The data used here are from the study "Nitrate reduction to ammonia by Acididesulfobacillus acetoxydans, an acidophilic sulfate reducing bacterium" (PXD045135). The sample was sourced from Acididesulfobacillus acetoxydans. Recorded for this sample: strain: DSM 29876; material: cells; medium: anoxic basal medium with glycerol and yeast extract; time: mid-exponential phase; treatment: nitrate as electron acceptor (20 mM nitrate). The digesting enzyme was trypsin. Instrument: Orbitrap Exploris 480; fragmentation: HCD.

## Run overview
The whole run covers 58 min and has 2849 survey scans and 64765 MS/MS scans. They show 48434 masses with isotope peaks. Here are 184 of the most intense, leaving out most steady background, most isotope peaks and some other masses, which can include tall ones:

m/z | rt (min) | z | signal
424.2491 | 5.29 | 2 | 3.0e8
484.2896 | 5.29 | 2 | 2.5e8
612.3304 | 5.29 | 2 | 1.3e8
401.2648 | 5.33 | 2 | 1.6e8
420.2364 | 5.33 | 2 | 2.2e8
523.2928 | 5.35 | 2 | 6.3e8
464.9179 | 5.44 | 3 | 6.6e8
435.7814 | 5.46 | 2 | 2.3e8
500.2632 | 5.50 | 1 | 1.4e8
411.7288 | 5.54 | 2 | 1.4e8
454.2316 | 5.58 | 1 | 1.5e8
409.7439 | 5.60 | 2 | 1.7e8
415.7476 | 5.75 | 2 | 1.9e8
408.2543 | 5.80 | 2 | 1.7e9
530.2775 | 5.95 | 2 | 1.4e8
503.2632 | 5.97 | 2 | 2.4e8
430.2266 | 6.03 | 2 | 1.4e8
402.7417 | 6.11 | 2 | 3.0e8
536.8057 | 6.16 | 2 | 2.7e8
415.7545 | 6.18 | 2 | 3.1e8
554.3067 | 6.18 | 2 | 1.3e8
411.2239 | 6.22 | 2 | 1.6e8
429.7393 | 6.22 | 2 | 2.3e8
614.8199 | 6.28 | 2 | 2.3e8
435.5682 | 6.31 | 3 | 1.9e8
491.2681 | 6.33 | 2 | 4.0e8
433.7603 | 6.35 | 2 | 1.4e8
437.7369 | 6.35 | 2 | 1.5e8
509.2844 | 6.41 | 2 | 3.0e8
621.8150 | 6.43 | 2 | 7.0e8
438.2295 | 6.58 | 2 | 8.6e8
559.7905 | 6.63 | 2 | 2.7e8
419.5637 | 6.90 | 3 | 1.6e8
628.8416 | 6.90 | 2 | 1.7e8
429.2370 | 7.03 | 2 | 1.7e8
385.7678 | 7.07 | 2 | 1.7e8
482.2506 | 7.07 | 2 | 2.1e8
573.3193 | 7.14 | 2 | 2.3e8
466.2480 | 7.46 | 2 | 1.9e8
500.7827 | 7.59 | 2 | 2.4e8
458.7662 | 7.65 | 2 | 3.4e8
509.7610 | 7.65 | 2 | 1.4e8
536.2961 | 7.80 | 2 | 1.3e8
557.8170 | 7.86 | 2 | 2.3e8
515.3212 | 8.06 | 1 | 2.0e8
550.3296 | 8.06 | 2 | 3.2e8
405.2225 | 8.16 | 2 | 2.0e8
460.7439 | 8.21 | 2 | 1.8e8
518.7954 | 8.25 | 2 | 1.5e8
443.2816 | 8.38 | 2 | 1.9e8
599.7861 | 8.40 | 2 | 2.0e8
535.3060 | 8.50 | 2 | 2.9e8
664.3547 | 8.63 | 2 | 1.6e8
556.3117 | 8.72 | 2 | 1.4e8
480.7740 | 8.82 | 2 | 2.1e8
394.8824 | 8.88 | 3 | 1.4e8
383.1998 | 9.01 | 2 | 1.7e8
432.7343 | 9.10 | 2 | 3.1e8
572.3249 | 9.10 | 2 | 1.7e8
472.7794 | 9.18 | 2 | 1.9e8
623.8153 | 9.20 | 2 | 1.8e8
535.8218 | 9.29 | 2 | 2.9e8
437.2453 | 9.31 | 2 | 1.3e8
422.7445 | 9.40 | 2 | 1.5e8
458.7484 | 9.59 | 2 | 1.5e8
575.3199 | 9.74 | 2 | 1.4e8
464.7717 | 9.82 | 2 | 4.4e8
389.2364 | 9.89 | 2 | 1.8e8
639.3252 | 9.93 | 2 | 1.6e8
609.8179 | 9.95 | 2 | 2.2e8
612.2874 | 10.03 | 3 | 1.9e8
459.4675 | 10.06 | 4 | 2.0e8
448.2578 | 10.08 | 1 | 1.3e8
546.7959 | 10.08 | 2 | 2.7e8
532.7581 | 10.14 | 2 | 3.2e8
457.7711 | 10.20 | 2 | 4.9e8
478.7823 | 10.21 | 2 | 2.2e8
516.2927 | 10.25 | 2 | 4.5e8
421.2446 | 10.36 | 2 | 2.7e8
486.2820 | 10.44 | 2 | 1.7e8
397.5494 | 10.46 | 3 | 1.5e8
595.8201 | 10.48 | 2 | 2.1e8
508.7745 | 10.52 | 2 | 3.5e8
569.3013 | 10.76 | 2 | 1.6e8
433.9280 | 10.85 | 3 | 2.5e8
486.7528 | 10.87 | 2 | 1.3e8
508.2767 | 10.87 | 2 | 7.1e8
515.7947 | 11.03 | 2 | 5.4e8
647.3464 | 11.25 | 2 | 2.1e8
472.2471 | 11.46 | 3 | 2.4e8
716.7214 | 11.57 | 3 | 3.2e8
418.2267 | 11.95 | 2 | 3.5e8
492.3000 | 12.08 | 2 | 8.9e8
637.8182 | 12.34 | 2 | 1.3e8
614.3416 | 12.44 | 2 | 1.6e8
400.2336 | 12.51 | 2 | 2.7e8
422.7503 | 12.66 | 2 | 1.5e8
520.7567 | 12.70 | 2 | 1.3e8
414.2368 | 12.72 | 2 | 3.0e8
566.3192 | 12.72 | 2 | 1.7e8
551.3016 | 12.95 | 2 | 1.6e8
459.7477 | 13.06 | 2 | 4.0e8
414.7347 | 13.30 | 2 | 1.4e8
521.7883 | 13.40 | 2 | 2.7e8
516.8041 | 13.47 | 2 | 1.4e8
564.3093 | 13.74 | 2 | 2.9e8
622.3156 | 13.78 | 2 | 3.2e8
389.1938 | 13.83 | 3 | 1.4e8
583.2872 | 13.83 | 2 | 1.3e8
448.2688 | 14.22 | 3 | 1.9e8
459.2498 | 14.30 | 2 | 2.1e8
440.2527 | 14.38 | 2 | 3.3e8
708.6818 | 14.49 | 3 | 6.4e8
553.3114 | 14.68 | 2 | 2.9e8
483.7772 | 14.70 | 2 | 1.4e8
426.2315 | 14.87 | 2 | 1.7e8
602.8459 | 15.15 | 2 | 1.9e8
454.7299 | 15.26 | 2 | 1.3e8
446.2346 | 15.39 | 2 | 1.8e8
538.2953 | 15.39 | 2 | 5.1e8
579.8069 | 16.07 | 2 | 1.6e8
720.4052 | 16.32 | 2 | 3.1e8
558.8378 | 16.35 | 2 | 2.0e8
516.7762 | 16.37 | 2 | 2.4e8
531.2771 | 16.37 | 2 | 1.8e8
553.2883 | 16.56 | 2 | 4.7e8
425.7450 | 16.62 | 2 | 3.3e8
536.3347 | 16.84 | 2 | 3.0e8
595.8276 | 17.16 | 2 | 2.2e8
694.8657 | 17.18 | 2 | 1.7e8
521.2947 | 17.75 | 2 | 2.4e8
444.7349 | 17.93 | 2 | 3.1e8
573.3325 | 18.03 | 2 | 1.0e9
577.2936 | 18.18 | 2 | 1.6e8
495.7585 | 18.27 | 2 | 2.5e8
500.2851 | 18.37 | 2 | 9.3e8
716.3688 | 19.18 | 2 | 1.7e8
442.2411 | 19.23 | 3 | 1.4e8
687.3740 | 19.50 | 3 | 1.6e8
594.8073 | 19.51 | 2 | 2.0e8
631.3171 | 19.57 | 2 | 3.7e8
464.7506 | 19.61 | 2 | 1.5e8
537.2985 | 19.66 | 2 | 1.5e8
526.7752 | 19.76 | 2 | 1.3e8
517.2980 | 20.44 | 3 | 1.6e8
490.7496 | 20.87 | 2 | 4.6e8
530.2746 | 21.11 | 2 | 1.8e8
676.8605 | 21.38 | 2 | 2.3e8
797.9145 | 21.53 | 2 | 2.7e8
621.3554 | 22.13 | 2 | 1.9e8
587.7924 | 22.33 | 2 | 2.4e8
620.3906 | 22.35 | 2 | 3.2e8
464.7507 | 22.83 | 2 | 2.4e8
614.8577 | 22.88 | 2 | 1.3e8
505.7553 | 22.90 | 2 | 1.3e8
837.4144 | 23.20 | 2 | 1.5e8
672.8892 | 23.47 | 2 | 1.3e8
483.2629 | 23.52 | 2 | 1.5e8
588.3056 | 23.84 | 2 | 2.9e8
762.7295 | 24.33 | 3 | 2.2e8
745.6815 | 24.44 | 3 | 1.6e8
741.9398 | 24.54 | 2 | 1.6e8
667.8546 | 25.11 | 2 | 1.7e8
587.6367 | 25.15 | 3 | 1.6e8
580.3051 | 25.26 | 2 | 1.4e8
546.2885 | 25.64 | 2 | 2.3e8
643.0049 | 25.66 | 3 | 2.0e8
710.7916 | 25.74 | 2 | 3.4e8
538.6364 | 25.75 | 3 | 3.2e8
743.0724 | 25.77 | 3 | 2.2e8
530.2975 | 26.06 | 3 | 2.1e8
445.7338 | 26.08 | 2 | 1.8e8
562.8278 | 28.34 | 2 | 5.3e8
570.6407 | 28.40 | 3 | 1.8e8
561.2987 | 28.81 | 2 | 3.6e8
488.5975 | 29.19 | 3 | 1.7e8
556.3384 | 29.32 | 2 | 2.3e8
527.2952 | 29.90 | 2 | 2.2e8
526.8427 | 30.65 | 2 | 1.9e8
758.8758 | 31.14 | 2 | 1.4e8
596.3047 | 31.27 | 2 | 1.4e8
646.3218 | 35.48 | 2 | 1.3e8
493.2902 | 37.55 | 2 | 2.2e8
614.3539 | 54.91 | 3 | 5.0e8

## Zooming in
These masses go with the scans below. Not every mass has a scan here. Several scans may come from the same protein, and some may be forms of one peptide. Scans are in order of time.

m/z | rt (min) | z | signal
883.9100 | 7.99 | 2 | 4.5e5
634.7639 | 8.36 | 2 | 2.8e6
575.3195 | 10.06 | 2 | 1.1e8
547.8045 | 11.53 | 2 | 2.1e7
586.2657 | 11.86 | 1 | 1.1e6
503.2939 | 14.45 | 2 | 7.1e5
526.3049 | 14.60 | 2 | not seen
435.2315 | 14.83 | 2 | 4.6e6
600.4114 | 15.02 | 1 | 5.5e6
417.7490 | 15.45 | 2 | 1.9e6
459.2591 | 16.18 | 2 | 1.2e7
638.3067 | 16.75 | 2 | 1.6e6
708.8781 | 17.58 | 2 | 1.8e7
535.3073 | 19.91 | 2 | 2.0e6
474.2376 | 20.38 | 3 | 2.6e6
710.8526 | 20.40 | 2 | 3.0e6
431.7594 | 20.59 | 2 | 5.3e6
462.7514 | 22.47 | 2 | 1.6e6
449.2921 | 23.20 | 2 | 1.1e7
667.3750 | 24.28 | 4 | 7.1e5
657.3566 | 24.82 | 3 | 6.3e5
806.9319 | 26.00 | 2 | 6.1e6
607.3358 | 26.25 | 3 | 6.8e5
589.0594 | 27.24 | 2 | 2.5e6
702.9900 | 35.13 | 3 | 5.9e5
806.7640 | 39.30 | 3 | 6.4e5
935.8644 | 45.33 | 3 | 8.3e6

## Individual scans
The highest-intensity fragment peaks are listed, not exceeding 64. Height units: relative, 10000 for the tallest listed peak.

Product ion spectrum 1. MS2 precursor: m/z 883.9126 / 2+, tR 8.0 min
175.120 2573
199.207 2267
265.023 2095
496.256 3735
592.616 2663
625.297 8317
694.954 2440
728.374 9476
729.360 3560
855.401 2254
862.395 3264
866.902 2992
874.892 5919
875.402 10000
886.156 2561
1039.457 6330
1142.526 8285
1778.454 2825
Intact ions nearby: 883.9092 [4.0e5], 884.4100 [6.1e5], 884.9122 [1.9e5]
Best hit: LTQRNDGQNDESSFR (90%)
Identified fragments: {"175.120": "y1", "496.256": "y4", "625.297": "y5", "728.374": "b6", "875.402": "precursor-NH3++", "1039.457": "y9", "1142.526": "b10"}

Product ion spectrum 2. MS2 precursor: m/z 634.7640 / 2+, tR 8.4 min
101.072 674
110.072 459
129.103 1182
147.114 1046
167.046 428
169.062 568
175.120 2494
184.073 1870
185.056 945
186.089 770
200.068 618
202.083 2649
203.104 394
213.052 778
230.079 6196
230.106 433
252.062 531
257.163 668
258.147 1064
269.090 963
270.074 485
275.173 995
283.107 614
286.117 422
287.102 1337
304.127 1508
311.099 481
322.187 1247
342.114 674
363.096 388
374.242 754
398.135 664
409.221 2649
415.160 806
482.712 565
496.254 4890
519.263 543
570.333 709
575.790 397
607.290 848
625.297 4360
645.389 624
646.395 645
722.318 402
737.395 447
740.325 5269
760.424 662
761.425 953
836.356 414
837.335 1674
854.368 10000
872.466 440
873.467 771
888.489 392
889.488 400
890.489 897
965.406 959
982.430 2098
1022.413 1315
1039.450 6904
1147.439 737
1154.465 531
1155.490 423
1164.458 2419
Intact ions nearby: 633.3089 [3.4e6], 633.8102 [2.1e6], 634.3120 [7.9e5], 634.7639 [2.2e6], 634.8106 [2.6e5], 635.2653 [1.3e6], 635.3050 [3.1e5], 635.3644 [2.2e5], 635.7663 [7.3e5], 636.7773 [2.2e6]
Relative to scan 1, the neutral mass is about 498.30 Da lighter. The peaks in common include that scan's y1, y4, y5 and y9. Moved by the same mass: that scan's b6 to 230.079 (b2 here).
Best hit: NDGQNDESSFR (99%)
Identified fragments: {"101.072": "immonium Q", "175.120": "y1", "186.089": "GQ internal", "202.083": "a2", "213.052": "b2-NH3", "230.079": "b2", "269.090": "b3-H2O", "270.074": "b3-NH3", "287.102": "b3", "322.187": "y2", "398.135": "b4-NH3", "409.221": "y3", "415.160": "b4", "482.712": "y8-H2O++", "496.254": "y4", "607.290": "y5-H2O", "625.297": "y5", "722.318": "y6-H2O", "740.325": "y6", "836.356": "y7-H2O", "837.335": "y7-NH3", "854.368": "y7", "965.406": "y8-NH3", "982.430": "y8", "1039.450": "y9"}

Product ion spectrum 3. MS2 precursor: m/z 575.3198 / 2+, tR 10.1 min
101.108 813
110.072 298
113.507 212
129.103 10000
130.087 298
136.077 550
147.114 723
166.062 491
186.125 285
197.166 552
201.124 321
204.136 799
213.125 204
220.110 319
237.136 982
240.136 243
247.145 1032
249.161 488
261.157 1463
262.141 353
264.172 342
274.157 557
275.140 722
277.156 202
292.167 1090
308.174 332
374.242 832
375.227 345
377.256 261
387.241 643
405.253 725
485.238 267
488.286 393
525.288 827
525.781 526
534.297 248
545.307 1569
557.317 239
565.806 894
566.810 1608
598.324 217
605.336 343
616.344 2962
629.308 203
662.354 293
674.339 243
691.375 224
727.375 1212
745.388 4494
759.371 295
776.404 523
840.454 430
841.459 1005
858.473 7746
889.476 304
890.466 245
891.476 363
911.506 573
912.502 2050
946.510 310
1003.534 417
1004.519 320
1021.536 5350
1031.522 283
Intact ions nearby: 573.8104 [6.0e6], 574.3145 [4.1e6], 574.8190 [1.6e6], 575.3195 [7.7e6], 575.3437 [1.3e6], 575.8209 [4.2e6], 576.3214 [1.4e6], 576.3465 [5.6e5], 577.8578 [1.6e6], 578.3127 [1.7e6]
Best hit: KYIEAGNLGGK (99%)
Identified fragments: {"101.108": "a1", "129.103": "y1-H2O", "130.087": "y1-NH3", "136.077": "immonium Y", "147.114": "y1", "186.125": "y2-H2O", "204.136": "y2", "249.161": "YI-CO internal", "261.157": "y3", "264.172": "a2", "274.157": "b2-H2O", "275.140": "b2-NH3", "277.156": "YI internal", "292.167": "b2", "374.242": "y4", "377.256": "a3", "387.241": "b3-H2O", "405.253": "b3", "488.286": "y5", "534.297": "b4", "545.307": "y6", "566.810": "precursor-NH3++", "605.336": "b5", "616.344": "y7", "662.354": "b6", "727.375": "y8-H2O", "745.388": "y8", "759.371": "b7-NH3", "776.404": "b7", "840.454": "y9-H2O", "858.473": "y9", "889.476": "b8", "946.510": "b9", "1003.534": "b10", "1004.519": "y10-NH3", "1021.536": "y10"}

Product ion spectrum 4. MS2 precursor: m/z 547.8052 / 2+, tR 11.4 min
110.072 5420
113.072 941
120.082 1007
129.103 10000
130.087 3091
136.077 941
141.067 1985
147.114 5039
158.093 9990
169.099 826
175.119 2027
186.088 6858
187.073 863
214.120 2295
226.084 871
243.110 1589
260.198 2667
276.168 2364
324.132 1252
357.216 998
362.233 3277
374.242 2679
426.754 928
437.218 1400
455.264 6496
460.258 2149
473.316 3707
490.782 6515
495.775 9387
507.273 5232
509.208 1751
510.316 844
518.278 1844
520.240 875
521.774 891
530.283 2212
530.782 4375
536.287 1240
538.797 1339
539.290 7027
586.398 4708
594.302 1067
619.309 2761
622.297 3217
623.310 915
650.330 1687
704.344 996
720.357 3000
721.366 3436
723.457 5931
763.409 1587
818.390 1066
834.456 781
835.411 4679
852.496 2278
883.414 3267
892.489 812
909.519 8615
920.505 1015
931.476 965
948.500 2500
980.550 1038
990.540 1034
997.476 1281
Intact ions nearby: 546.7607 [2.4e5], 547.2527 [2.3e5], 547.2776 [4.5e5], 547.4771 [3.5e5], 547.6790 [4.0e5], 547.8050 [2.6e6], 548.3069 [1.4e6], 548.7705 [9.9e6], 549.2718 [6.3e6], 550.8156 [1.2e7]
Best hit: NAGEHLVNLK (99%)
Identified fragments: {"110.072": "immonium H", "129.103": "y1-H2O", "130.087": "y1-NH3", "147.114": "y1", "158.093": "a2", "186.088": "b2", "187.073": "GE internal", "214.120": "VN internal", "226.084": "b3-NH3", "243.110": "b3", "260.198": "y2", "324.132": "GEH internal", "357.216": "y3-NH3", "362.233": "y6++", "374.242": "y3", "426.754": "y7++", "437.218": "GEHL internal", "455.264": "y8++", "473.316": "y4", "490.782": "y9++", "509.208": "b5", "538.797": "precursor-H2O++", "539.290": "precursor-NH3++", "586.398": "y5", "594.302": "a6", "622.297": "b6", "704.344": "b7-NH3", "721.366": "b7", "723.457": "y6", "818.390": "b8-NH3", "835.411": "b8", "852.496": "y7", "892.489": "y8-NH3", "909.519": "y8", "920.505": "a9", "931.476": "b9-NH3", "948.500": "b9", "980.550": "y9"}

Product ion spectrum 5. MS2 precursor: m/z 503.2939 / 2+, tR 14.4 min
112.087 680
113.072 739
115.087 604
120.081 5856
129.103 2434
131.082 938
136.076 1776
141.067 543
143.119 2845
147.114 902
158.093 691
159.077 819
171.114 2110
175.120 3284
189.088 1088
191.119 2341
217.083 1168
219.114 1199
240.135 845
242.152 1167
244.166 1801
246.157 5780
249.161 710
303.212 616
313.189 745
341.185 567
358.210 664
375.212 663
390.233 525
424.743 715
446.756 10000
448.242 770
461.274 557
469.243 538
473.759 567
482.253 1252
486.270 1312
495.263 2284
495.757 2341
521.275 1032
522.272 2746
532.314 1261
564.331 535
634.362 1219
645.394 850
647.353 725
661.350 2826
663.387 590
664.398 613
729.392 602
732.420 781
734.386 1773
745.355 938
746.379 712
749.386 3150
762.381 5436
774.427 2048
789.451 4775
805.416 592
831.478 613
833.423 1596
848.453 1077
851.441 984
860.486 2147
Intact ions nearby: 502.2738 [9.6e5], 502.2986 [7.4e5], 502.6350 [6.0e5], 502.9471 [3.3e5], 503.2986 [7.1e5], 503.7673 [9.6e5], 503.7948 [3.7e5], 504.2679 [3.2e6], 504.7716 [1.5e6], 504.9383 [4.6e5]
Best hit: AVAAAGYKVVG (60%); else KEILEFAR (5%)
Different peptides fit this precursor.
Identified fragments, assuming the first: {"136.076": "immonium Y", "143.119": "a2", "171.114": "b2", "242.152": "b3", "313.189": "b4", "831.478": "b9"}

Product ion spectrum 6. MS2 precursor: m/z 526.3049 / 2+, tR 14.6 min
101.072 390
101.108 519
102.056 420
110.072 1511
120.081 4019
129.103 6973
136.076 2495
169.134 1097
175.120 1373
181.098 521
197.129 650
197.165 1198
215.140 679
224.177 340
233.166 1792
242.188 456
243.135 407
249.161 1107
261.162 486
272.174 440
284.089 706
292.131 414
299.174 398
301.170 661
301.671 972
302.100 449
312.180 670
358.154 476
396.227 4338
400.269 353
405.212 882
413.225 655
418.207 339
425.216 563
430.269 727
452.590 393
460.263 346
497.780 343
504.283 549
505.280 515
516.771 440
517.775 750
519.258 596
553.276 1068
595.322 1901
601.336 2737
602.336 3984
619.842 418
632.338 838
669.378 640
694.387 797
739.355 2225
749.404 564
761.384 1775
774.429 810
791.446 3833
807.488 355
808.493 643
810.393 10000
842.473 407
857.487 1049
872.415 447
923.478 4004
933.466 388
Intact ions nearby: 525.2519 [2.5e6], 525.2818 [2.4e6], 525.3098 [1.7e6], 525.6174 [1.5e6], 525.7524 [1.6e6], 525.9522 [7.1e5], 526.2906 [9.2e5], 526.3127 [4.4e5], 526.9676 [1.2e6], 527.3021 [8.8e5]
Best hit: FLPVYKER (98%)
Identified fragments: {"101.108": "immonium K", "102.056": "immonium E", "120.081": "immonium F", "136.076": "immonium Y", "175.120": "y1", "233.166": "a2", "261.162": "b2", "396.227": "y6++", "595.322": "y4", "602.336": "b5-H2O", "694.387": "y5", "791.446": "y6"}
Likely co-fragmented peptide: KIAWQYSR (2+, m/z 526.29): b2 242.188, y3 425.216, y4 553.276, y5 739.355, y6 810.393, y7 923.478

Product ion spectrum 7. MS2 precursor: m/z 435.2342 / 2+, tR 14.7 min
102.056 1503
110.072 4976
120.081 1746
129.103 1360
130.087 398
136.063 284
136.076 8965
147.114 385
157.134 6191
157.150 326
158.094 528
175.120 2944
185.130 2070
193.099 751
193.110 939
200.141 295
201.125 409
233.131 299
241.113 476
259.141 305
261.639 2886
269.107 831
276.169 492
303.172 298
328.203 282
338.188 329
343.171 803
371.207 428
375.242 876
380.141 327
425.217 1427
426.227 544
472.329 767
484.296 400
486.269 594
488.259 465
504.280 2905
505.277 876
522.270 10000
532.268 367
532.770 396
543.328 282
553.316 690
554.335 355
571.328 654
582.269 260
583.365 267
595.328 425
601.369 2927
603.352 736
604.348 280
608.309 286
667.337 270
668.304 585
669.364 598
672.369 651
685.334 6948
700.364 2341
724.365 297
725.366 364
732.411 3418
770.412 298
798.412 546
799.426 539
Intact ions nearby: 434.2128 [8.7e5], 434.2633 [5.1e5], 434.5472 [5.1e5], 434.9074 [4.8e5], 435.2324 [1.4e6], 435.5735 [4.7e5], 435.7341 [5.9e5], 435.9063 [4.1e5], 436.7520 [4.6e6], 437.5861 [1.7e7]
Best hit: AIYPSYR (95%)
Identified fragments: {"136.076": "immonium Y", "157.134": "a2", "158.094": "y1-NH3", "175.120": "y1", "185.130": "b2", "261.639": "y4++", "338.188": "y2", "343.171": "y5++", "425.217": "y3", "426.227": "precursor-H2O++", "522.270": "y4", "668.304": "y5-NH3", "685.334": "y5", "798.412": "y6"}
Likely co-fragmented peptide: VRDLSEVEVTR (3+, m/z 434.91): y2 276.169, b3 371.207, y4 504.280, y5 603.352, b6 700.364

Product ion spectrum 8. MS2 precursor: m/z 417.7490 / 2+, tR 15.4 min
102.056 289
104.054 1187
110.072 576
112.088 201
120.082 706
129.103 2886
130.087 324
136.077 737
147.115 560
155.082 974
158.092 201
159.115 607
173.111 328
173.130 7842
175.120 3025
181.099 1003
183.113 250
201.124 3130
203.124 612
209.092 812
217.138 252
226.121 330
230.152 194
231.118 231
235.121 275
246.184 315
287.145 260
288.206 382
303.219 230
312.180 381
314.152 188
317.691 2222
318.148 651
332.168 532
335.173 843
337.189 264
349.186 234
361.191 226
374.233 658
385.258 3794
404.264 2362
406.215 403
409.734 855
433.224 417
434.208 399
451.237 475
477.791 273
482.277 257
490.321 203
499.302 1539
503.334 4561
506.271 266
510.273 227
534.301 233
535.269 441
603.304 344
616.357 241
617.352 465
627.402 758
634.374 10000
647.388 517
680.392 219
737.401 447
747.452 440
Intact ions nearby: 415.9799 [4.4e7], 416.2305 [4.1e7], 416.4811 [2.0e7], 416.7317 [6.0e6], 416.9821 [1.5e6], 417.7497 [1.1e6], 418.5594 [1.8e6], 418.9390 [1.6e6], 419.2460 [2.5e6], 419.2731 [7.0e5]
Best hit: SLMVTKR (99%)
Identified fragments: {"104.054": "immonium M", "112.088": "immonium R-NH3", "158.092": "y1-NH3", "173.130": "a2", "175.120": "y1", "183.113": "b2-H2O", "201.124": "b2", "203.124": "MV-CO internal", "230.152": "TK internal", "231.118": "MV internal", "303.219": "y2", "314.152": "b3-H2O", "317.691": "y5++", "332.168": "b3", "374.233": "y6++", "404.264": "y3", "503.334": "y4", "617.352": "y5-NH3", "634.374": "y5", "747.452": "y6"}

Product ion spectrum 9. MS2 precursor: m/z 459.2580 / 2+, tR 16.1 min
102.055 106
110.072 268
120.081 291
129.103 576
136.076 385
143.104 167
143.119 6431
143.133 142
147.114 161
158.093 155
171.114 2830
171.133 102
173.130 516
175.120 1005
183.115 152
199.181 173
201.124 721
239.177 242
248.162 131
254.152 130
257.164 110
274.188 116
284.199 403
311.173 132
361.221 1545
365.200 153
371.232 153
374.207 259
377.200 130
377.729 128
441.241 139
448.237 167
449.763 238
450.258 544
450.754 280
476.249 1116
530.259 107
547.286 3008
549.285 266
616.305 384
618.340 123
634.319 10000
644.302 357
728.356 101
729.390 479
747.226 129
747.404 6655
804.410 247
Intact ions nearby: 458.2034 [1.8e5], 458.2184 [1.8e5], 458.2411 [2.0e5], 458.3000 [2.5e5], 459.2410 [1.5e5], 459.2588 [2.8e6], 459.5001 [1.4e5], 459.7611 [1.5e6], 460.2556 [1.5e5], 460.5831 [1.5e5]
Best hit: GILSADSVR (99%)
Identified fragments: {"143.119": "a2", "158.093": "y1-NH3", "171.114": "b2", "173.130": "LS-CO internal", "175.120": "y1", "183.115": "LS-H2O internal", "201.124": "LS internal", "257.164": "y2-NH3", "274.188": "y2", "284.199": "b3", "361.221": "y3", "365.200": "y7-H2O++", "371.232": "b4", "374.207": "y7++", "450.258": "precursor-H2O++", "476.249": "y4", "530.259": "y5-NH3", "547.286": "y5", "616.305": "y6-H2O", "634.319": "y6", "729.390": "y7-H2O", "747.404": "y7"}

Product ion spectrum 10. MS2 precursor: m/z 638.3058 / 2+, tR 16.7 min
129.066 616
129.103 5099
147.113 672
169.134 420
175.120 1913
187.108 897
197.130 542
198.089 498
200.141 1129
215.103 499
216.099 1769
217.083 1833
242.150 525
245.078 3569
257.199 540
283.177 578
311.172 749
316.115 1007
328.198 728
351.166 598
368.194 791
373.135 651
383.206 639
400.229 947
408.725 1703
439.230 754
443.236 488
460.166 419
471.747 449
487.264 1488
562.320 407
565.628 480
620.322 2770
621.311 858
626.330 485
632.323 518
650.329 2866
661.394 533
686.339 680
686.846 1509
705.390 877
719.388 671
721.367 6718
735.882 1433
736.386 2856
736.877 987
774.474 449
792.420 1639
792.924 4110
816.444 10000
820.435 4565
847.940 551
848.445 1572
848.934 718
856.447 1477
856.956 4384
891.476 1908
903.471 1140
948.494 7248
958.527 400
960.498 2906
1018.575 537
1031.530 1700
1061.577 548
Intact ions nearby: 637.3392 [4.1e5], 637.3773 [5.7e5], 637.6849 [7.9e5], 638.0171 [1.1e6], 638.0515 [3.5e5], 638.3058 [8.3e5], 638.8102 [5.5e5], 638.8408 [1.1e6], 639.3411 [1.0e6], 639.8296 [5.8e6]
Best hit: DEAGSPVSMVQR (99%)
Identified fragments: {"175.120": "y1", "217.083": "a2", "245.078": "b2", "316.115": "b3", "373.135": "b4", "408.725": "y7++", "443.236": "y8-H2O++", "460.166": "b5", "471.747": "y9-H2O++", "620.322": "y5", "719.388": "y6", "816.444": "y7", "903.471": "y8", "960.498": "y9", "1031.530": "y10"}
Likely co-fragmented peptide: GASLGAVAYSPQR (2+, m/z 638.84): b2 129.066, b3 216.099, y3 400.229, y4 487.264, y5 650.329, y6 721.367, y7 820.435, y8 891.476, y9 948.494, y10 1061.577

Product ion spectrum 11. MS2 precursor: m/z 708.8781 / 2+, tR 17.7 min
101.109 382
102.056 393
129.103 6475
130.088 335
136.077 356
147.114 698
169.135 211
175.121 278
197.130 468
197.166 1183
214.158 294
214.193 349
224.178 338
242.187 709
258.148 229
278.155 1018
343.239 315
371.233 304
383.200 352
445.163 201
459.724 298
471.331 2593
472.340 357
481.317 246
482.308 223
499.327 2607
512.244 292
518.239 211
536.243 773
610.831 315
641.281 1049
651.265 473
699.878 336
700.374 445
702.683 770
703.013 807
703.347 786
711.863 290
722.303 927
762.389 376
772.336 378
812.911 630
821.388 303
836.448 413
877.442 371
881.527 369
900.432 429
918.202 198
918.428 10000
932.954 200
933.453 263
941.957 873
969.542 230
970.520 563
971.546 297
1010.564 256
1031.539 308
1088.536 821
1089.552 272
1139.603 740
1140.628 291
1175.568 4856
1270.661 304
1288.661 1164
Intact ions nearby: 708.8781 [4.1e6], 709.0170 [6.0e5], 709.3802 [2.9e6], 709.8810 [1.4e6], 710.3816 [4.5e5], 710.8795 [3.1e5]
Best hit: KISGIPVADEEMK (99%)
Identified fragments: {"101.109": "a1", "102.056": "immonium E", "129.103": "y1-H2O", "130.088": "y1-NH3", "147.114": "y1", "169.135": "PV-CO internal", "197.130": "PV internal", "214.193": "a2", "224.178": "b2-H2O", "242.187": "b2", "258.148": "ISG internal", "278.155": "y2", "371.233": "ISGI internal", "471.331": "a5", "481.317": "b5-H2O", "499.327": "b5", "536.243": "y4", "641.281": "PVADEE internal", "651.265": "y5", "699.878": "precursor-H2O++", "700.374": "precursor-H2O++ iso1", "722.303": "y6", "918.428": "y8", "1010.564": "b10", "1088.536": "y10", "1139.603": "b11", "1175.568": "y11", "1288.661": "y12"}

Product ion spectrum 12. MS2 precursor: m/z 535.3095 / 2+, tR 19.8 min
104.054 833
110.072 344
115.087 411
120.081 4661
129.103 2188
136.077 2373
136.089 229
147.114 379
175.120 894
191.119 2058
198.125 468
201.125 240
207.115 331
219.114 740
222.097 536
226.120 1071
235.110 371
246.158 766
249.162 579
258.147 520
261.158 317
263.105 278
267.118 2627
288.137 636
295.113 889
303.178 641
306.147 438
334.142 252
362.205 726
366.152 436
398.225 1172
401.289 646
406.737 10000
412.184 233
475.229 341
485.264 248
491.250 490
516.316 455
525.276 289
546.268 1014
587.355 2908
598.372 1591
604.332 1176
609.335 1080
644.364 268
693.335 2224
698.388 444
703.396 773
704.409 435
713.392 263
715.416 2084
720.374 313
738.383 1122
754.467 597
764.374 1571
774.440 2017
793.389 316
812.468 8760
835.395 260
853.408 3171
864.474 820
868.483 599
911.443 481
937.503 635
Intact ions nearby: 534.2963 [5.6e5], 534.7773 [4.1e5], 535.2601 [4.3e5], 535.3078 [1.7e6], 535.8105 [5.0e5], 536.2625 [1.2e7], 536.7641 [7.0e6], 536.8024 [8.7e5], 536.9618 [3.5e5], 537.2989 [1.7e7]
Best hit: SGIPQADIIR (99%)
Identified fragments: {"175.120": "y1", "258.147": "b3", "398.225": "y7-NH3++", "401.289": "y3", "406.737": "y7++", "412.184": "PQAD internal", "516.316": "y4", "587.355": "y5", "698.388": "y6-NH3", "715.416": "y6", "812.468": "y7"}
Likely co-fragmented peptide: MYAVIETGGK (2+, m/z 534.77): y1 147.114, y3 261.158, b2 295.113, y4 362.205, b3 366.152, y5 491.250, y6 604.332, y8 774.440, y9 937.503

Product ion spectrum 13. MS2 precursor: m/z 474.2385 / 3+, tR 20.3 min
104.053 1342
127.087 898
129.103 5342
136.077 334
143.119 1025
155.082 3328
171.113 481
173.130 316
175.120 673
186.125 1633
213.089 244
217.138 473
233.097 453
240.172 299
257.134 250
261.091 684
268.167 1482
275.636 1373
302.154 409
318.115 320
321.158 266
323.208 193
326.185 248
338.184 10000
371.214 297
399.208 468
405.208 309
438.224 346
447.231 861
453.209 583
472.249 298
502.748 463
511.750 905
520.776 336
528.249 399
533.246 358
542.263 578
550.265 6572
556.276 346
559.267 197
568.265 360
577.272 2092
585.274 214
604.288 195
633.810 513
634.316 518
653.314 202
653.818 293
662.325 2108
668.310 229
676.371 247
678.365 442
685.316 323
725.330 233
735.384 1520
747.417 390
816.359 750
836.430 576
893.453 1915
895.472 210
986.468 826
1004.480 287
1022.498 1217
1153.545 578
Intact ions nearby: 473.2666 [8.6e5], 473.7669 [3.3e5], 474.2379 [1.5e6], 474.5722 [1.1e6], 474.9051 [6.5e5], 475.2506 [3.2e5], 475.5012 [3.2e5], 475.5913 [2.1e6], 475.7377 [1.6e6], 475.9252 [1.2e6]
Best hit: PGIMEGTGKPDYR (99%)
Identified fragments: {"104.053": "immonium M", "127.087": "a2", "136.077": "immonium Y", "143.119": "GI-CO internal", "155.082": "b2", "171.113": "GI internal", "175.120": "y1", "186.125": "GK internal", "213.089": "PD internal", "233.097": "ME-CO internal", "240.172": "a3", "261.091": "ME internal", "268.167": "b3", "275.636": "y4++", "302.154": "GIM internal", "318.115": "MEG internal", "321.158": "y2-NH3", "338.184": "y2", "371.214": "a4", "399.208": "b4", "438.224": "y8-H2O++", "447.231": "y8++", "453.209": "y3", "502.748": "y9-H2O++", "511.750": "y9++", "528.249": "b5", "542.263": "b11++", "550.265": "y4", "568.265": "y10-H2O++", "577.272": "y10++", "585.274": "b6", "633.810": "y11++", "634.316": "y11++ iso1", "653.314": "y12-H2O++", "653.818": "y12-NH3++", "662.325": "y12++", "668.310": "b7-H2O", "678.365": "y5", "725.330": "b8-H2O", "735.384": "y6", "836.430": "y7", "893.453": "y8", "1004.480": "y9-H2O", "1022.498": "y9", "1153.545": "y10"}

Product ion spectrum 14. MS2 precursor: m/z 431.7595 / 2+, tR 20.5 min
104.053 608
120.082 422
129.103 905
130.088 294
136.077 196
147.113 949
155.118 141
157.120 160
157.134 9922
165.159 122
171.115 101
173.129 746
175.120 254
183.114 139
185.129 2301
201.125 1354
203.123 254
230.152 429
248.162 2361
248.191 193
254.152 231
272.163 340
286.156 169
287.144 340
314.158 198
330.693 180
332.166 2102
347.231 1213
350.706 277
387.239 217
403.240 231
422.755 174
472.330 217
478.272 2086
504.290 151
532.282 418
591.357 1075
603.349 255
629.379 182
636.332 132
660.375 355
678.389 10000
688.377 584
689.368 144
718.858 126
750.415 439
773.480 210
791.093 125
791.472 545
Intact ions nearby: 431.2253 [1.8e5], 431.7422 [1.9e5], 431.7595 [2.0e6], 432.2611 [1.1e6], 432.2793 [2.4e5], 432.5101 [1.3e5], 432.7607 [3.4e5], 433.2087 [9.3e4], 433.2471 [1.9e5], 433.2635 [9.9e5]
Best hit: ALSLMVTK (99%)
Identified fragments: {"104.053": "immonium M", "129.103": "y1-H2O", "130.088": "y1-NH3", "147.113": "y1", "157.134": "a2", "173.129": "LS-CO internal", "183.114": "LS-H2O internal", "185.129": "b2", "201.125": "LS internal", "230.152": "y2-H2O", "248.162": "y2", "254.152": "b3-H2O", "272.163": "b3", "314.158": "SLM-H2O internal", "330.693": "y6-H2O++", "332.166": "SLM internal", "347.231": "y3", "387.239": "y7-H2O++", "422.755": "precursor-H2O++", "478.272": "y4", "591.357": "y5", "660.375": "y6-H2O", "678.389": "y6", "791.472": "y7"}

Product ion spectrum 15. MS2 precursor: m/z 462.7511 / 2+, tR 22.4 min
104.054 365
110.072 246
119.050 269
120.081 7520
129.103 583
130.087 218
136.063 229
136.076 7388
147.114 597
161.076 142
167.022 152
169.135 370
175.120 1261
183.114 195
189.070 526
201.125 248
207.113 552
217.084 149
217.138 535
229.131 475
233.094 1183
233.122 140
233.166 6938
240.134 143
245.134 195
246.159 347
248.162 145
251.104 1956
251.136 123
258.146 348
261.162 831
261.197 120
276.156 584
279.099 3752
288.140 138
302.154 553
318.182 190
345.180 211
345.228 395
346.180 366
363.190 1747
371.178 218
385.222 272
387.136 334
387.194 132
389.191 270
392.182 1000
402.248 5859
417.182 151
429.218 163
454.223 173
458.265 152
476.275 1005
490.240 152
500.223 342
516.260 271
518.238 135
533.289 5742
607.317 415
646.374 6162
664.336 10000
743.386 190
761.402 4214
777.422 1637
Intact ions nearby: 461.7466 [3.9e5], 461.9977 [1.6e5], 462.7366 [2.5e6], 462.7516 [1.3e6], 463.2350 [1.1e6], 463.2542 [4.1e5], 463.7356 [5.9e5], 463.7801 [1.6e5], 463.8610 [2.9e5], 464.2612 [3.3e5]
Best hit: FIGMLSEK (99%)
Identified fragments: {"104.054": "immonium M", "120.081": "immonium F", "129.103": "y1-H2O", "130.087": "y1-NH3", "147.114": "y1", "161.076": "GM-CO internal", "183.114": "LS-H2O internal", "189.070": "GM internal", "201.125": "LS internal", "217.084": "SE internal", "217.138": "ML-CO internal", "233.166": "a2", "245.134": "ML internal", "258.146": "y2-H2O", "261.162": "b2", "276.156": "y2", "302.154": "IGM internal", "318.182": "b3", "345.180": "y3-H2O", "363.190": "y3", "389.191": "GMLS internal", "458.265": "y4-H2O", "476.275": "y4", "607.317": "y5", "664.336": "y6", "777.422": "y7"}
Likely co-fragmented peptide: YDLMGVAR (2+, m/z 462.74): y1 175.120, y2 246.159, b2 279.099, y3 345.228, b3 392.182, y4 402.248, y5 533.289, y6 646.374, y7 761.402

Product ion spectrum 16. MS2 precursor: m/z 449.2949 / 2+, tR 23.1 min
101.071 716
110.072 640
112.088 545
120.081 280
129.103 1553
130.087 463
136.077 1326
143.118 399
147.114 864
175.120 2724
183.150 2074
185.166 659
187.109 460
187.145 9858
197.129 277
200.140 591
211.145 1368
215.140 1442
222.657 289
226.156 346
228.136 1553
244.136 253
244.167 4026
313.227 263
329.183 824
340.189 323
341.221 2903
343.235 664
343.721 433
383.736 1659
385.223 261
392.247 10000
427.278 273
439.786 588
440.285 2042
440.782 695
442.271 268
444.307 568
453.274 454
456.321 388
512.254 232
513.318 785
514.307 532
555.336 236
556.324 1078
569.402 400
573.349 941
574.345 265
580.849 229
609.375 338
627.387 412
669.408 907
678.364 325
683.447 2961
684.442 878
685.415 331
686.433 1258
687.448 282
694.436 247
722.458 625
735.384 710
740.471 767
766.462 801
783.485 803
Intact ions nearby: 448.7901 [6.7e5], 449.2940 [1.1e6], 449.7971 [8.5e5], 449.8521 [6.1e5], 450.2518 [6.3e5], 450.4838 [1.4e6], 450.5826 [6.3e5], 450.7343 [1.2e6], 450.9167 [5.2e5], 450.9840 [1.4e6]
Best hit: TINILVPK (99%)
Identified fragments: {"129.103": "y1-H2O", "130.087": "y1-NH3", "147.114": "y1", "187.145": "a2", "197.129": "b2-H2O", "215.140": "b2", "226.156": "y2-H2O", "244.167": "y2", "329.183": "b3", "341.221": "INI internal", "343.235": "y3", "440.285": "precursor-H2O++", "440.782": "precursor-NH3++", "442.271": "b4", "456.321": "y4", "569.402": "y5", "683.447": "y6"}

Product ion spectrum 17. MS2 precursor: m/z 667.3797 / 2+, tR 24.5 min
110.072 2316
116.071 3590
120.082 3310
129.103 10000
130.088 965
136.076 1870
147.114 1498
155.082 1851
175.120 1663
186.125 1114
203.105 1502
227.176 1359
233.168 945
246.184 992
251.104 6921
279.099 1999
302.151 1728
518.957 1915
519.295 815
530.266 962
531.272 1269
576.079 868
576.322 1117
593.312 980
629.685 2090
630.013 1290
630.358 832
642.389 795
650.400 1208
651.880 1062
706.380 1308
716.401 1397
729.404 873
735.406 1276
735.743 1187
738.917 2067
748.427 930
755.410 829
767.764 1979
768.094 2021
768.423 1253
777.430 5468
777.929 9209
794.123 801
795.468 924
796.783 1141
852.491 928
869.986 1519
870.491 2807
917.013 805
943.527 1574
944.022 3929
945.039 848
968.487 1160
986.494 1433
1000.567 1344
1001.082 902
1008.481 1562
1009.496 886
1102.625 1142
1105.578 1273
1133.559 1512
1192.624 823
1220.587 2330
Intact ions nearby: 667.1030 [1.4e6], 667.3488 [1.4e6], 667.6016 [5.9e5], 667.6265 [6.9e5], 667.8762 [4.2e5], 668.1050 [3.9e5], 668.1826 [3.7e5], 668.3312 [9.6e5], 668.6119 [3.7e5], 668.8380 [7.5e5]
Best hit: none found

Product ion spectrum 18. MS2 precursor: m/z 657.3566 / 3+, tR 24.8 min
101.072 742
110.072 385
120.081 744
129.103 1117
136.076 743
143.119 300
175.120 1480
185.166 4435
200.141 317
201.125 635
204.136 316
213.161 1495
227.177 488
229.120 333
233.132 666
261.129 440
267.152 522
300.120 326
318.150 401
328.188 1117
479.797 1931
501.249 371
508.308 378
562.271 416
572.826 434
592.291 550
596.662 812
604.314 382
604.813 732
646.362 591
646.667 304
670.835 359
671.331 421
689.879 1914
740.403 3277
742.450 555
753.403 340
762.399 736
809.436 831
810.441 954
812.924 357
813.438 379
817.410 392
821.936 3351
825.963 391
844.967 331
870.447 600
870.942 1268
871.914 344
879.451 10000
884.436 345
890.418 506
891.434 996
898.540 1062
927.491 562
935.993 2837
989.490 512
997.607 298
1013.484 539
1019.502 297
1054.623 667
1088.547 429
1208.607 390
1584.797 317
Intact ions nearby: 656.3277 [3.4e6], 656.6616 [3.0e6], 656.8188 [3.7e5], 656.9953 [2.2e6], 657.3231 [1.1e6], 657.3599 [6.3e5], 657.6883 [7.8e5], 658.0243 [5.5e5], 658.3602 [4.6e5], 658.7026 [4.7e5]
Best hit: VLDYTSFADGREVLTKR (99%)
Identified fragments: {"120.081": "immonium F", "136.076": "immonium Y", "175.120": "y1", "185.166": "a2", "201.125": "LD-CO internal", "213.161": "b2", "229.120": "LD internal", "328.188": "b3", "479.797": "y8++", "572.826": "y10++", "646.362": "y11++", "689.879": "y12++", "740.403": "y13++", "812.924": "y14-H2O++", "821.936": "y14++", "870.447": "y15-H2O++", "870.942": "y15-NH3++", "879.451": "y15++", "935.993": "y16++"}

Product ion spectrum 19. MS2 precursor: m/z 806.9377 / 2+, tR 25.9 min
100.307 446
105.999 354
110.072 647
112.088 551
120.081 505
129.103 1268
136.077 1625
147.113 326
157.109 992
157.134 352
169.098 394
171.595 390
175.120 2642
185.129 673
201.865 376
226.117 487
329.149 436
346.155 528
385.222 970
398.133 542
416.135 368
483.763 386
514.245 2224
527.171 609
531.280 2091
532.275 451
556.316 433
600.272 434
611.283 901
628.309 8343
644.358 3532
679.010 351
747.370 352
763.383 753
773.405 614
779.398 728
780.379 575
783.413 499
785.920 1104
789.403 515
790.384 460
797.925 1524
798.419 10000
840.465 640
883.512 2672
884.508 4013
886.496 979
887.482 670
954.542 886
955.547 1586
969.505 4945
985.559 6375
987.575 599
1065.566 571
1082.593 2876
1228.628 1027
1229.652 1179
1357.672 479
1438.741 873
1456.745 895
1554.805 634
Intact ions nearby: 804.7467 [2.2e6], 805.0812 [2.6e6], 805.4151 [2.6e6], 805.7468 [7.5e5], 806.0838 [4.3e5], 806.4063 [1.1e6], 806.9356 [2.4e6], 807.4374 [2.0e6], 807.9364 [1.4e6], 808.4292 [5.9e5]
Best hit: RVEAGDVLEIPAGMR (99%)
Identified fragments: {"112.088": "immonium R-NH3", "157.109": "y1-H2O", "169.098": "PA internal", "175.120": "y1", "346.155": "y3-NH3", "385.222": "b3", "514.245": "y5-NH3", "531.280": "y5", "611.283": "b6-NH3", "628.309": "b6", "644.358": "y6", "773.405": "y7", "797.925": "precursor-H2O++", "798.419": "precursor-NH3++", "840.465": "b8", "886.496": "y8", "969.505": "b9", "985.559": "y9", "1065.566": "b10-NH3", "1082.593": "b10", "1228.628": "y12", "1357.672": "y13", "1438.741": "b14", "1456.745": "y14"}

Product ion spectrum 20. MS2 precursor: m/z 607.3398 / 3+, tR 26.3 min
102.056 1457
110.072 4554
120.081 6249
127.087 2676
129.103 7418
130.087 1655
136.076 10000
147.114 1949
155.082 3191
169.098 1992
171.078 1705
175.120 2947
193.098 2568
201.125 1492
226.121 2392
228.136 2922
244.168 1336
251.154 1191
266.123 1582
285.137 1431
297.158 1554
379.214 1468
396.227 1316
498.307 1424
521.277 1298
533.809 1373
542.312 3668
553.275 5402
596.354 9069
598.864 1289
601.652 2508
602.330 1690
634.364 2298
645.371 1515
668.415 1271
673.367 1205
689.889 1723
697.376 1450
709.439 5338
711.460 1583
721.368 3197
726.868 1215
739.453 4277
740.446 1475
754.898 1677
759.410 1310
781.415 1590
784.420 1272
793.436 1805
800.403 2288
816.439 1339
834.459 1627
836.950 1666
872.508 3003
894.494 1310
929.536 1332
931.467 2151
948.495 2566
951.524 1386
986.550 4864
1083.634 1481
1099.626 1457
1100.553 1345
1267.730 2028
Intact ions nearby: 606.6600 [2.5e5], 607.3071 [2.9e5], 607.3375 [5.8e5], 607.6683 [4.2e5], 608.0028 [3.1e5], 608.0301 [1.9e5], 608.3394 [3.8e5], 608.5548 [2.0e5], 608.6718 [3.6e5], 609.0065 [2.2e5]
Best hit: GPAQAQPALNYIGAHLAK (98%)
Identified fragments: {"110.072": "immonium H", "127.087": "a2", "129.103": "y1-H2O", "130.087": "y1-NH3", "136.076": "immonium Y", "147.114": "y1", "155.082": "b2", "169.098": "PA internal", "201.125": "y2-NH3", "226.121": "b3", "228.136": "LN internal", "251.154": "HL internal", "297.158": "PAQ internal", "379.214": "IGAH internal", "396.227": "PALN internal", "553.275": "b6", "596.354": "y6", "601.652": "precursor-NH3+++", "634.364": "y12++", "689.889": "y13-NH3++", "709.439": "y7", "721.368": "b8", "816.439": "b9-H2O", "834.459": "b9", "872.508": "y8", "931.467": "b10-NH3", "948.495": "b10", "986.550": "y9", "1099.626": "y10", "1267.730": "y12"}
Likely co-fragmented peptide: RLLDLGAPDIIVRNEK (3+, m/z 608.03): b4 498.307, y5 645.371, b6 668.415, b7 739.453

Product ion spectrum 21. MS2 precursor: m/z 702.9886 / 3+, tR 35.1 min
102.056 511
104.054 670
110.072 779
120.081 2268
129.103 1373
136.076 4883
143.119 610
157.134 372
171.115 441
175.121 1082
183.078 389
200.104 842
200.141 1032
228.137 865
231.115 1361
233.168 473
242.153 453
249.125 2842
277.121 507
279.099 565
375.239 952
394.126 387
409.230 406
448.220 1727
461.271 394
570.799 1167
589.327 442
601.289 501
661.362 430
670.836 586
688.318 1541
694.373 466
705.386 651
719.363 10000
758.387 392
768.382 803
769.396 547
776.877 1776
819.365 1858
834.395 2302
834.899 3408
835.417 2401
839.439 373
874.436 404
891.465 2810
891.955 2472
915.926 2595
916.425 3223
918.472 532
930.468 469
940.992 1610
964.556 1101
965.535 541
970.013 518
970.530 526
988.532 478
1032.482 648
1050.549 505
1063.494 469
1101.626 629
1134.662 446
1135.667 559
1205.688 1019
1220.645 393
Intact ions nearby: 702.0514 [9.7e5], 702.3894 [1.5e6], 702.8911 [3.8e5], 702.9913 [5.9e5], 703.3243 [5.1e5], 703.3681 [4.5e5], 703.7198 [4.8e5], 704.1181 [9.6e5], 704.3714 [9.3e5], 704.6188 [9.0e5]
Best hit: EFYDDPAEFRAFEDLSR (99%)
Identified fragments: {"102.056": "a1", "120.081": "immonium F", "136.076": "immonium Y", "175.121": "y1", "249.125": "a2", "277.121": "b2", "279.099": "YD internal", "375.239": "y3", "394.126": "YDD internal", "570.799": "y9++", "670.836": "y11++", "719.363": "y12++", "776.877": "y13++", "834.395": "y14++", "834.899": "y14++ iso1", "915.926": "y15++", "916.425": "y15++ iso1"}

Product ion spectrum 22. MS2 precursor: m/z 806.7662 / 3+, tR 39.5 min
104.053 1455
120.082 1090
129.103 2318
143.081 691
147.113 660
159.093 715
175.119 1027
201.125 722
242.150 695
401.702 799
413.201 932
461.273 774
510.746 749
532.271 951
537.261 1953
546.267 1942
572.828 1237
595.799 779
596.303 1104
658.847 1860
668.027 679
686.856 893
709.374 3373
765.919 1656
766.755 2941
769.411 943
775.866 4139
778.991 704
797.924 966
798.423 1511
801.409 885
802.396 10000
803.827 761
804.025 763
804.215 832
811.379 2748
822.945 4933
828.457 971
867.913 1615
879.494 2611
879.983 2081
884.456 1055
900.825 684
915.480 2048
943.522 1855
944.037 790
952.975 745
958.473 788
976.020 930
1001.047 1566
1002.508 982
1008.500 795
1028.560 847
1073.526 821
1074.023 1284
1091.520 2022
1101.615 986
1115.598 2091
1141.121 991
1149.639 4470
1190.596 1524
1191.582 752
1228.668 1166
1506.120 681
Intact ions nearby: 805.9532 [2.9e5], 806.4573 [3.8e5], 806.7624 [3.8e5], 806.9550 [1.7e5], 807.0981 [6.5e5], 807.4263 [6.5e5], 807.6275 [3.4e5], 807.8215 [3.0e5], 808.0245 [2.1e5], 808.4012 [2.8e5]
Best hit: MQVKDIMSSAVISLLPEDSVQK (90%)
Identified fragments: {"104.053": "immonium M", "129.103": "y1-H2O", "147.113": "y1", "401.702": "y7++", "461.273": "y4", "510.746": "b9++", "537.261": "b10-H2O++", "546.267": "b10++", "595.799": "b11++", "596.303": "b11++ iso1", "686.856": "b13-H2O++", "802.396": "y7", "915.480": "y8", "1028.560": "y9", "1073.526": "b10-H2O", "1091.520": "b10", "1115.598": "y10", "1190.596": "b11", "1228.668": "y11"}

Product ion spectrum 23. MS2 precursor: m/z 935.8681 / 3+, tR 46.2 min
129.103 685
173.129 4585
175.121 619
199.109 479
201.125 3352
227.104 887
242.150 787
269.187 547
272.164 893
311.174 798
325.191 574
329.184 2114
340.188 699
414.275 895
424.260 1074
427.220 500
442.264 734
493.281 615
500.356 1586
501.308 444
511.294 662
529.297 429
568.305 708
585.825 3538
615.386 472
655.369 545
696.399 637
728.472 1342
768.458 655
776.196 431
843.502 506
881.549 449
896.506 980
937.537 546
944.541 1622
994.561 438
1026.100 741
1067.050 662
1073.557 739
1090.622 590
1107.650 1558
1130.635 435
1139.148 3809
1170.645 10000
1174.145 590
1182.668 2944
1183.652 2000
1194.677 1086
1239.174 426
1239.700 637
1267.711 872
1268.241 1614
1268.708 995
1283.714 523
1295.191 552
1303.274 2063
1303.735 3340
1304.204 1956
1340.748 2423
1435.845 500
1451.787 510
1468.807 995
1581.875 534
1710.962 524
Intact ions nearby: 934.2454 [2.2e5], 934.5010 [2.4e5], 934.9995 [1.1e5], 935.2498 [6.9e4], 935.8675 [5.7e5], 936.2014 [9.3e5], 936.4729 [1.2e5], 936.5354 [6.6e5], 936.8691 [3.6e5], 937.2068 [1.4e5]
Best hit: TVAGLSPELLDKLQGLPETDLDLIVR (99%)
Identified fragments: {"173.129": "a2", "175.121": "y1", "199.109": "PE-CO internal", "201.125": "b2", "227.104": "PE internal", "242.150": "LQ internal", "272.164": "b3", "311.174": "b4-H2O", "329.184": "b4", "340.188": "PEL internal", "414.275": "a5", "424.260": "b5-H2O", "427.220": "LSPE internal", "442.264": "b5", "500.356": "y4", "501.308": "a6", "511.294": "b6-H2O", "529.297": "b6", "568.305": "PELLD internal", "585.825": "y10++", "615.386": "y5", "696.399": "PELLDK internal", "728.472": "y6", "843.502": "y7", "944.541": "y8", "1026.100": "y18++", "1090.622": "y19++", "1130.635": "y20-NH3++", "1139.148": "y20++", "1170.645": "y10", "1174.145": "y21-NH3++", "1182.668": "y21++", "1267.711": "y23++", "1283.714": "y11", "1340.748": "y12", "1451.787": "y13-NH3", "1468.807": "y13", "1581.875": "y14"}

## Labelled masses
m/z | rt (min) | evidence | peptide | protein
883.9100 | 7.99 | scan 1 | LTQRNDGQNDESSFR | Mannose-1-phosphate guanylyltransferase (A0A8S0X2X1)
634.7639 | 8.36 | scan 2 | NDGQNDESSFR | Mannose-1-phosphate guanylyltransferase (A0A8S0X2X1)
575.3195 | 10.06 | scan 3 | KYIEAGNLGGK | hppA
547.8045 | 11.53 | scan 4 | NAGEHLVNLK | CheY-like superfamily (A0A8S0WM70)
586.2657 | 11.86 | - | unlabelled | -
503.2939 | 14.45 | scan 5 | AVAAAGYKVVG (uncertain) | Heavy-metal-associated domain (A0A8S0XAW4), if the peptide is right
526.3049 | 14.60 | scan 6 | FLPVYKER | Phosphohexomutase (A0A8S0VVT8)
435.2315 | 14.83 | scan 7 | AIYPSYR | CBS domain (A0A8S0W586)
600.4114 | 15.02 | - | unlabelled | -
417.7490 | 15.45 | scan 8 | SLMVTKR | CBS domain (A0A8S0W586)
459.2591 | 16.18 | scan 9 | GILSADSVR | Mannose-1-phosphate guanylyltransferase (A0A8S0X2X1)
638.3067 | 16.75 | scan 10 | DEAGSPVSMVQR | Mannose-1-phosphate guanylyltransferase (A0A8S0X2X1)
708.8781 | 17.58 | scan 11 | KISGIPVADEEMK | CBS domain (A0A8S0W586)
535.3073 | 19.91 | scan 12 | SGIPQADIIR | Bacterial group 1 Ig-like protein (A0A8S0XCA5)
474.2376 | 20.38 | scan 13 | PGIMEGTGKPDYR | hppA
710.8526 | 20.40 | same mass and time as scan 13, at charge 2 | PGIMEGTGKPDYR | hppA
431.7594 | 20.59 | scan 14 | ALSLMVTK | CBS domain (A0A8S0W586)
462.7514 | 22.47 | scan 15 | FIGMLSEK | CBS domain (A0A8S0W586)
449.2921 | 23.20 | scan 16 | TINILVPK | hppA
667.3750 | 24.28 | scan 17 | unlabelled | -
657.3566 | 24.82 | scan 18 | VLDYTSFADGREVLTKR | Mannose-1-phosphate guanylyltransferase (A0A8S0X2X1)
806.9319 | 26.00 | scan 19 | RVEAGDVLEIPAGMR | Mannose-1-phosphate guanylyltransferase (A0A8S0X2X1)
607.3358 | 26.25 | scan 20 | GPAQAQPALNYIGAHLAK | Bacterial group 1 Ig-like protein (A0A8S0XCA5)
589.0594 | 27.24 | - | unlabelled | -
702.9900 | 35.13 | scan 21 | EFYDDPAEFRAFEDLSR | CBS domain (A0A8S0W586)
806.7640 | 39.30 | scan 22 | MQVKDIMSSAVISLLPEDSVQK | CBS domain (A0A8S0W586)
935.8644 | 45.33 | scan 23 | TVAGLSPELLDKLQGLPETDLDLIVR | CheY-like superfamily (A0A8S0WM70)

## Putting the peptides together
- Scans 1, 2, 9, 10, 18 and 19: 6 peptides of Mannose-1-phosphate guanylyltransferase (DEACI_0186, A0A8S0X2X1). These scans cover residues 44-55, 179-193, 298-306, 368-384 and 422-436 of its 477 residues.
- Scans 3, 13 and 16: 3 peptides of Putative K(+)-stimulated pyrophosphate-energized sodium pump (hppA, A0A8S0VVN1). These scans cover residues 487-494, 536-548 and 615-625 of its 670 residues.
- Scans 4 and 23: 2 peptides of CheY-like superfamily (DEACI_1007, A0A8S0WM70). These scans cover residues 231-240 and 280-305 of its 316 residues.
- Scans 7, 8, 11, 14, 15, 21 and 22: 7 peptides of CBS domain (DEACI_0209, A0A8S0W586). These scans cover residues 1-22, 31-51, 56-79 and 109-117 of its 151 residues.
- Scans 12 and 20: 2 peptides of Bacterial group 1 Ig-like protein (DEACI_2012, A0A8S0XCA5). These scans cover residues 343-360 and 384-393 of its 589 residues.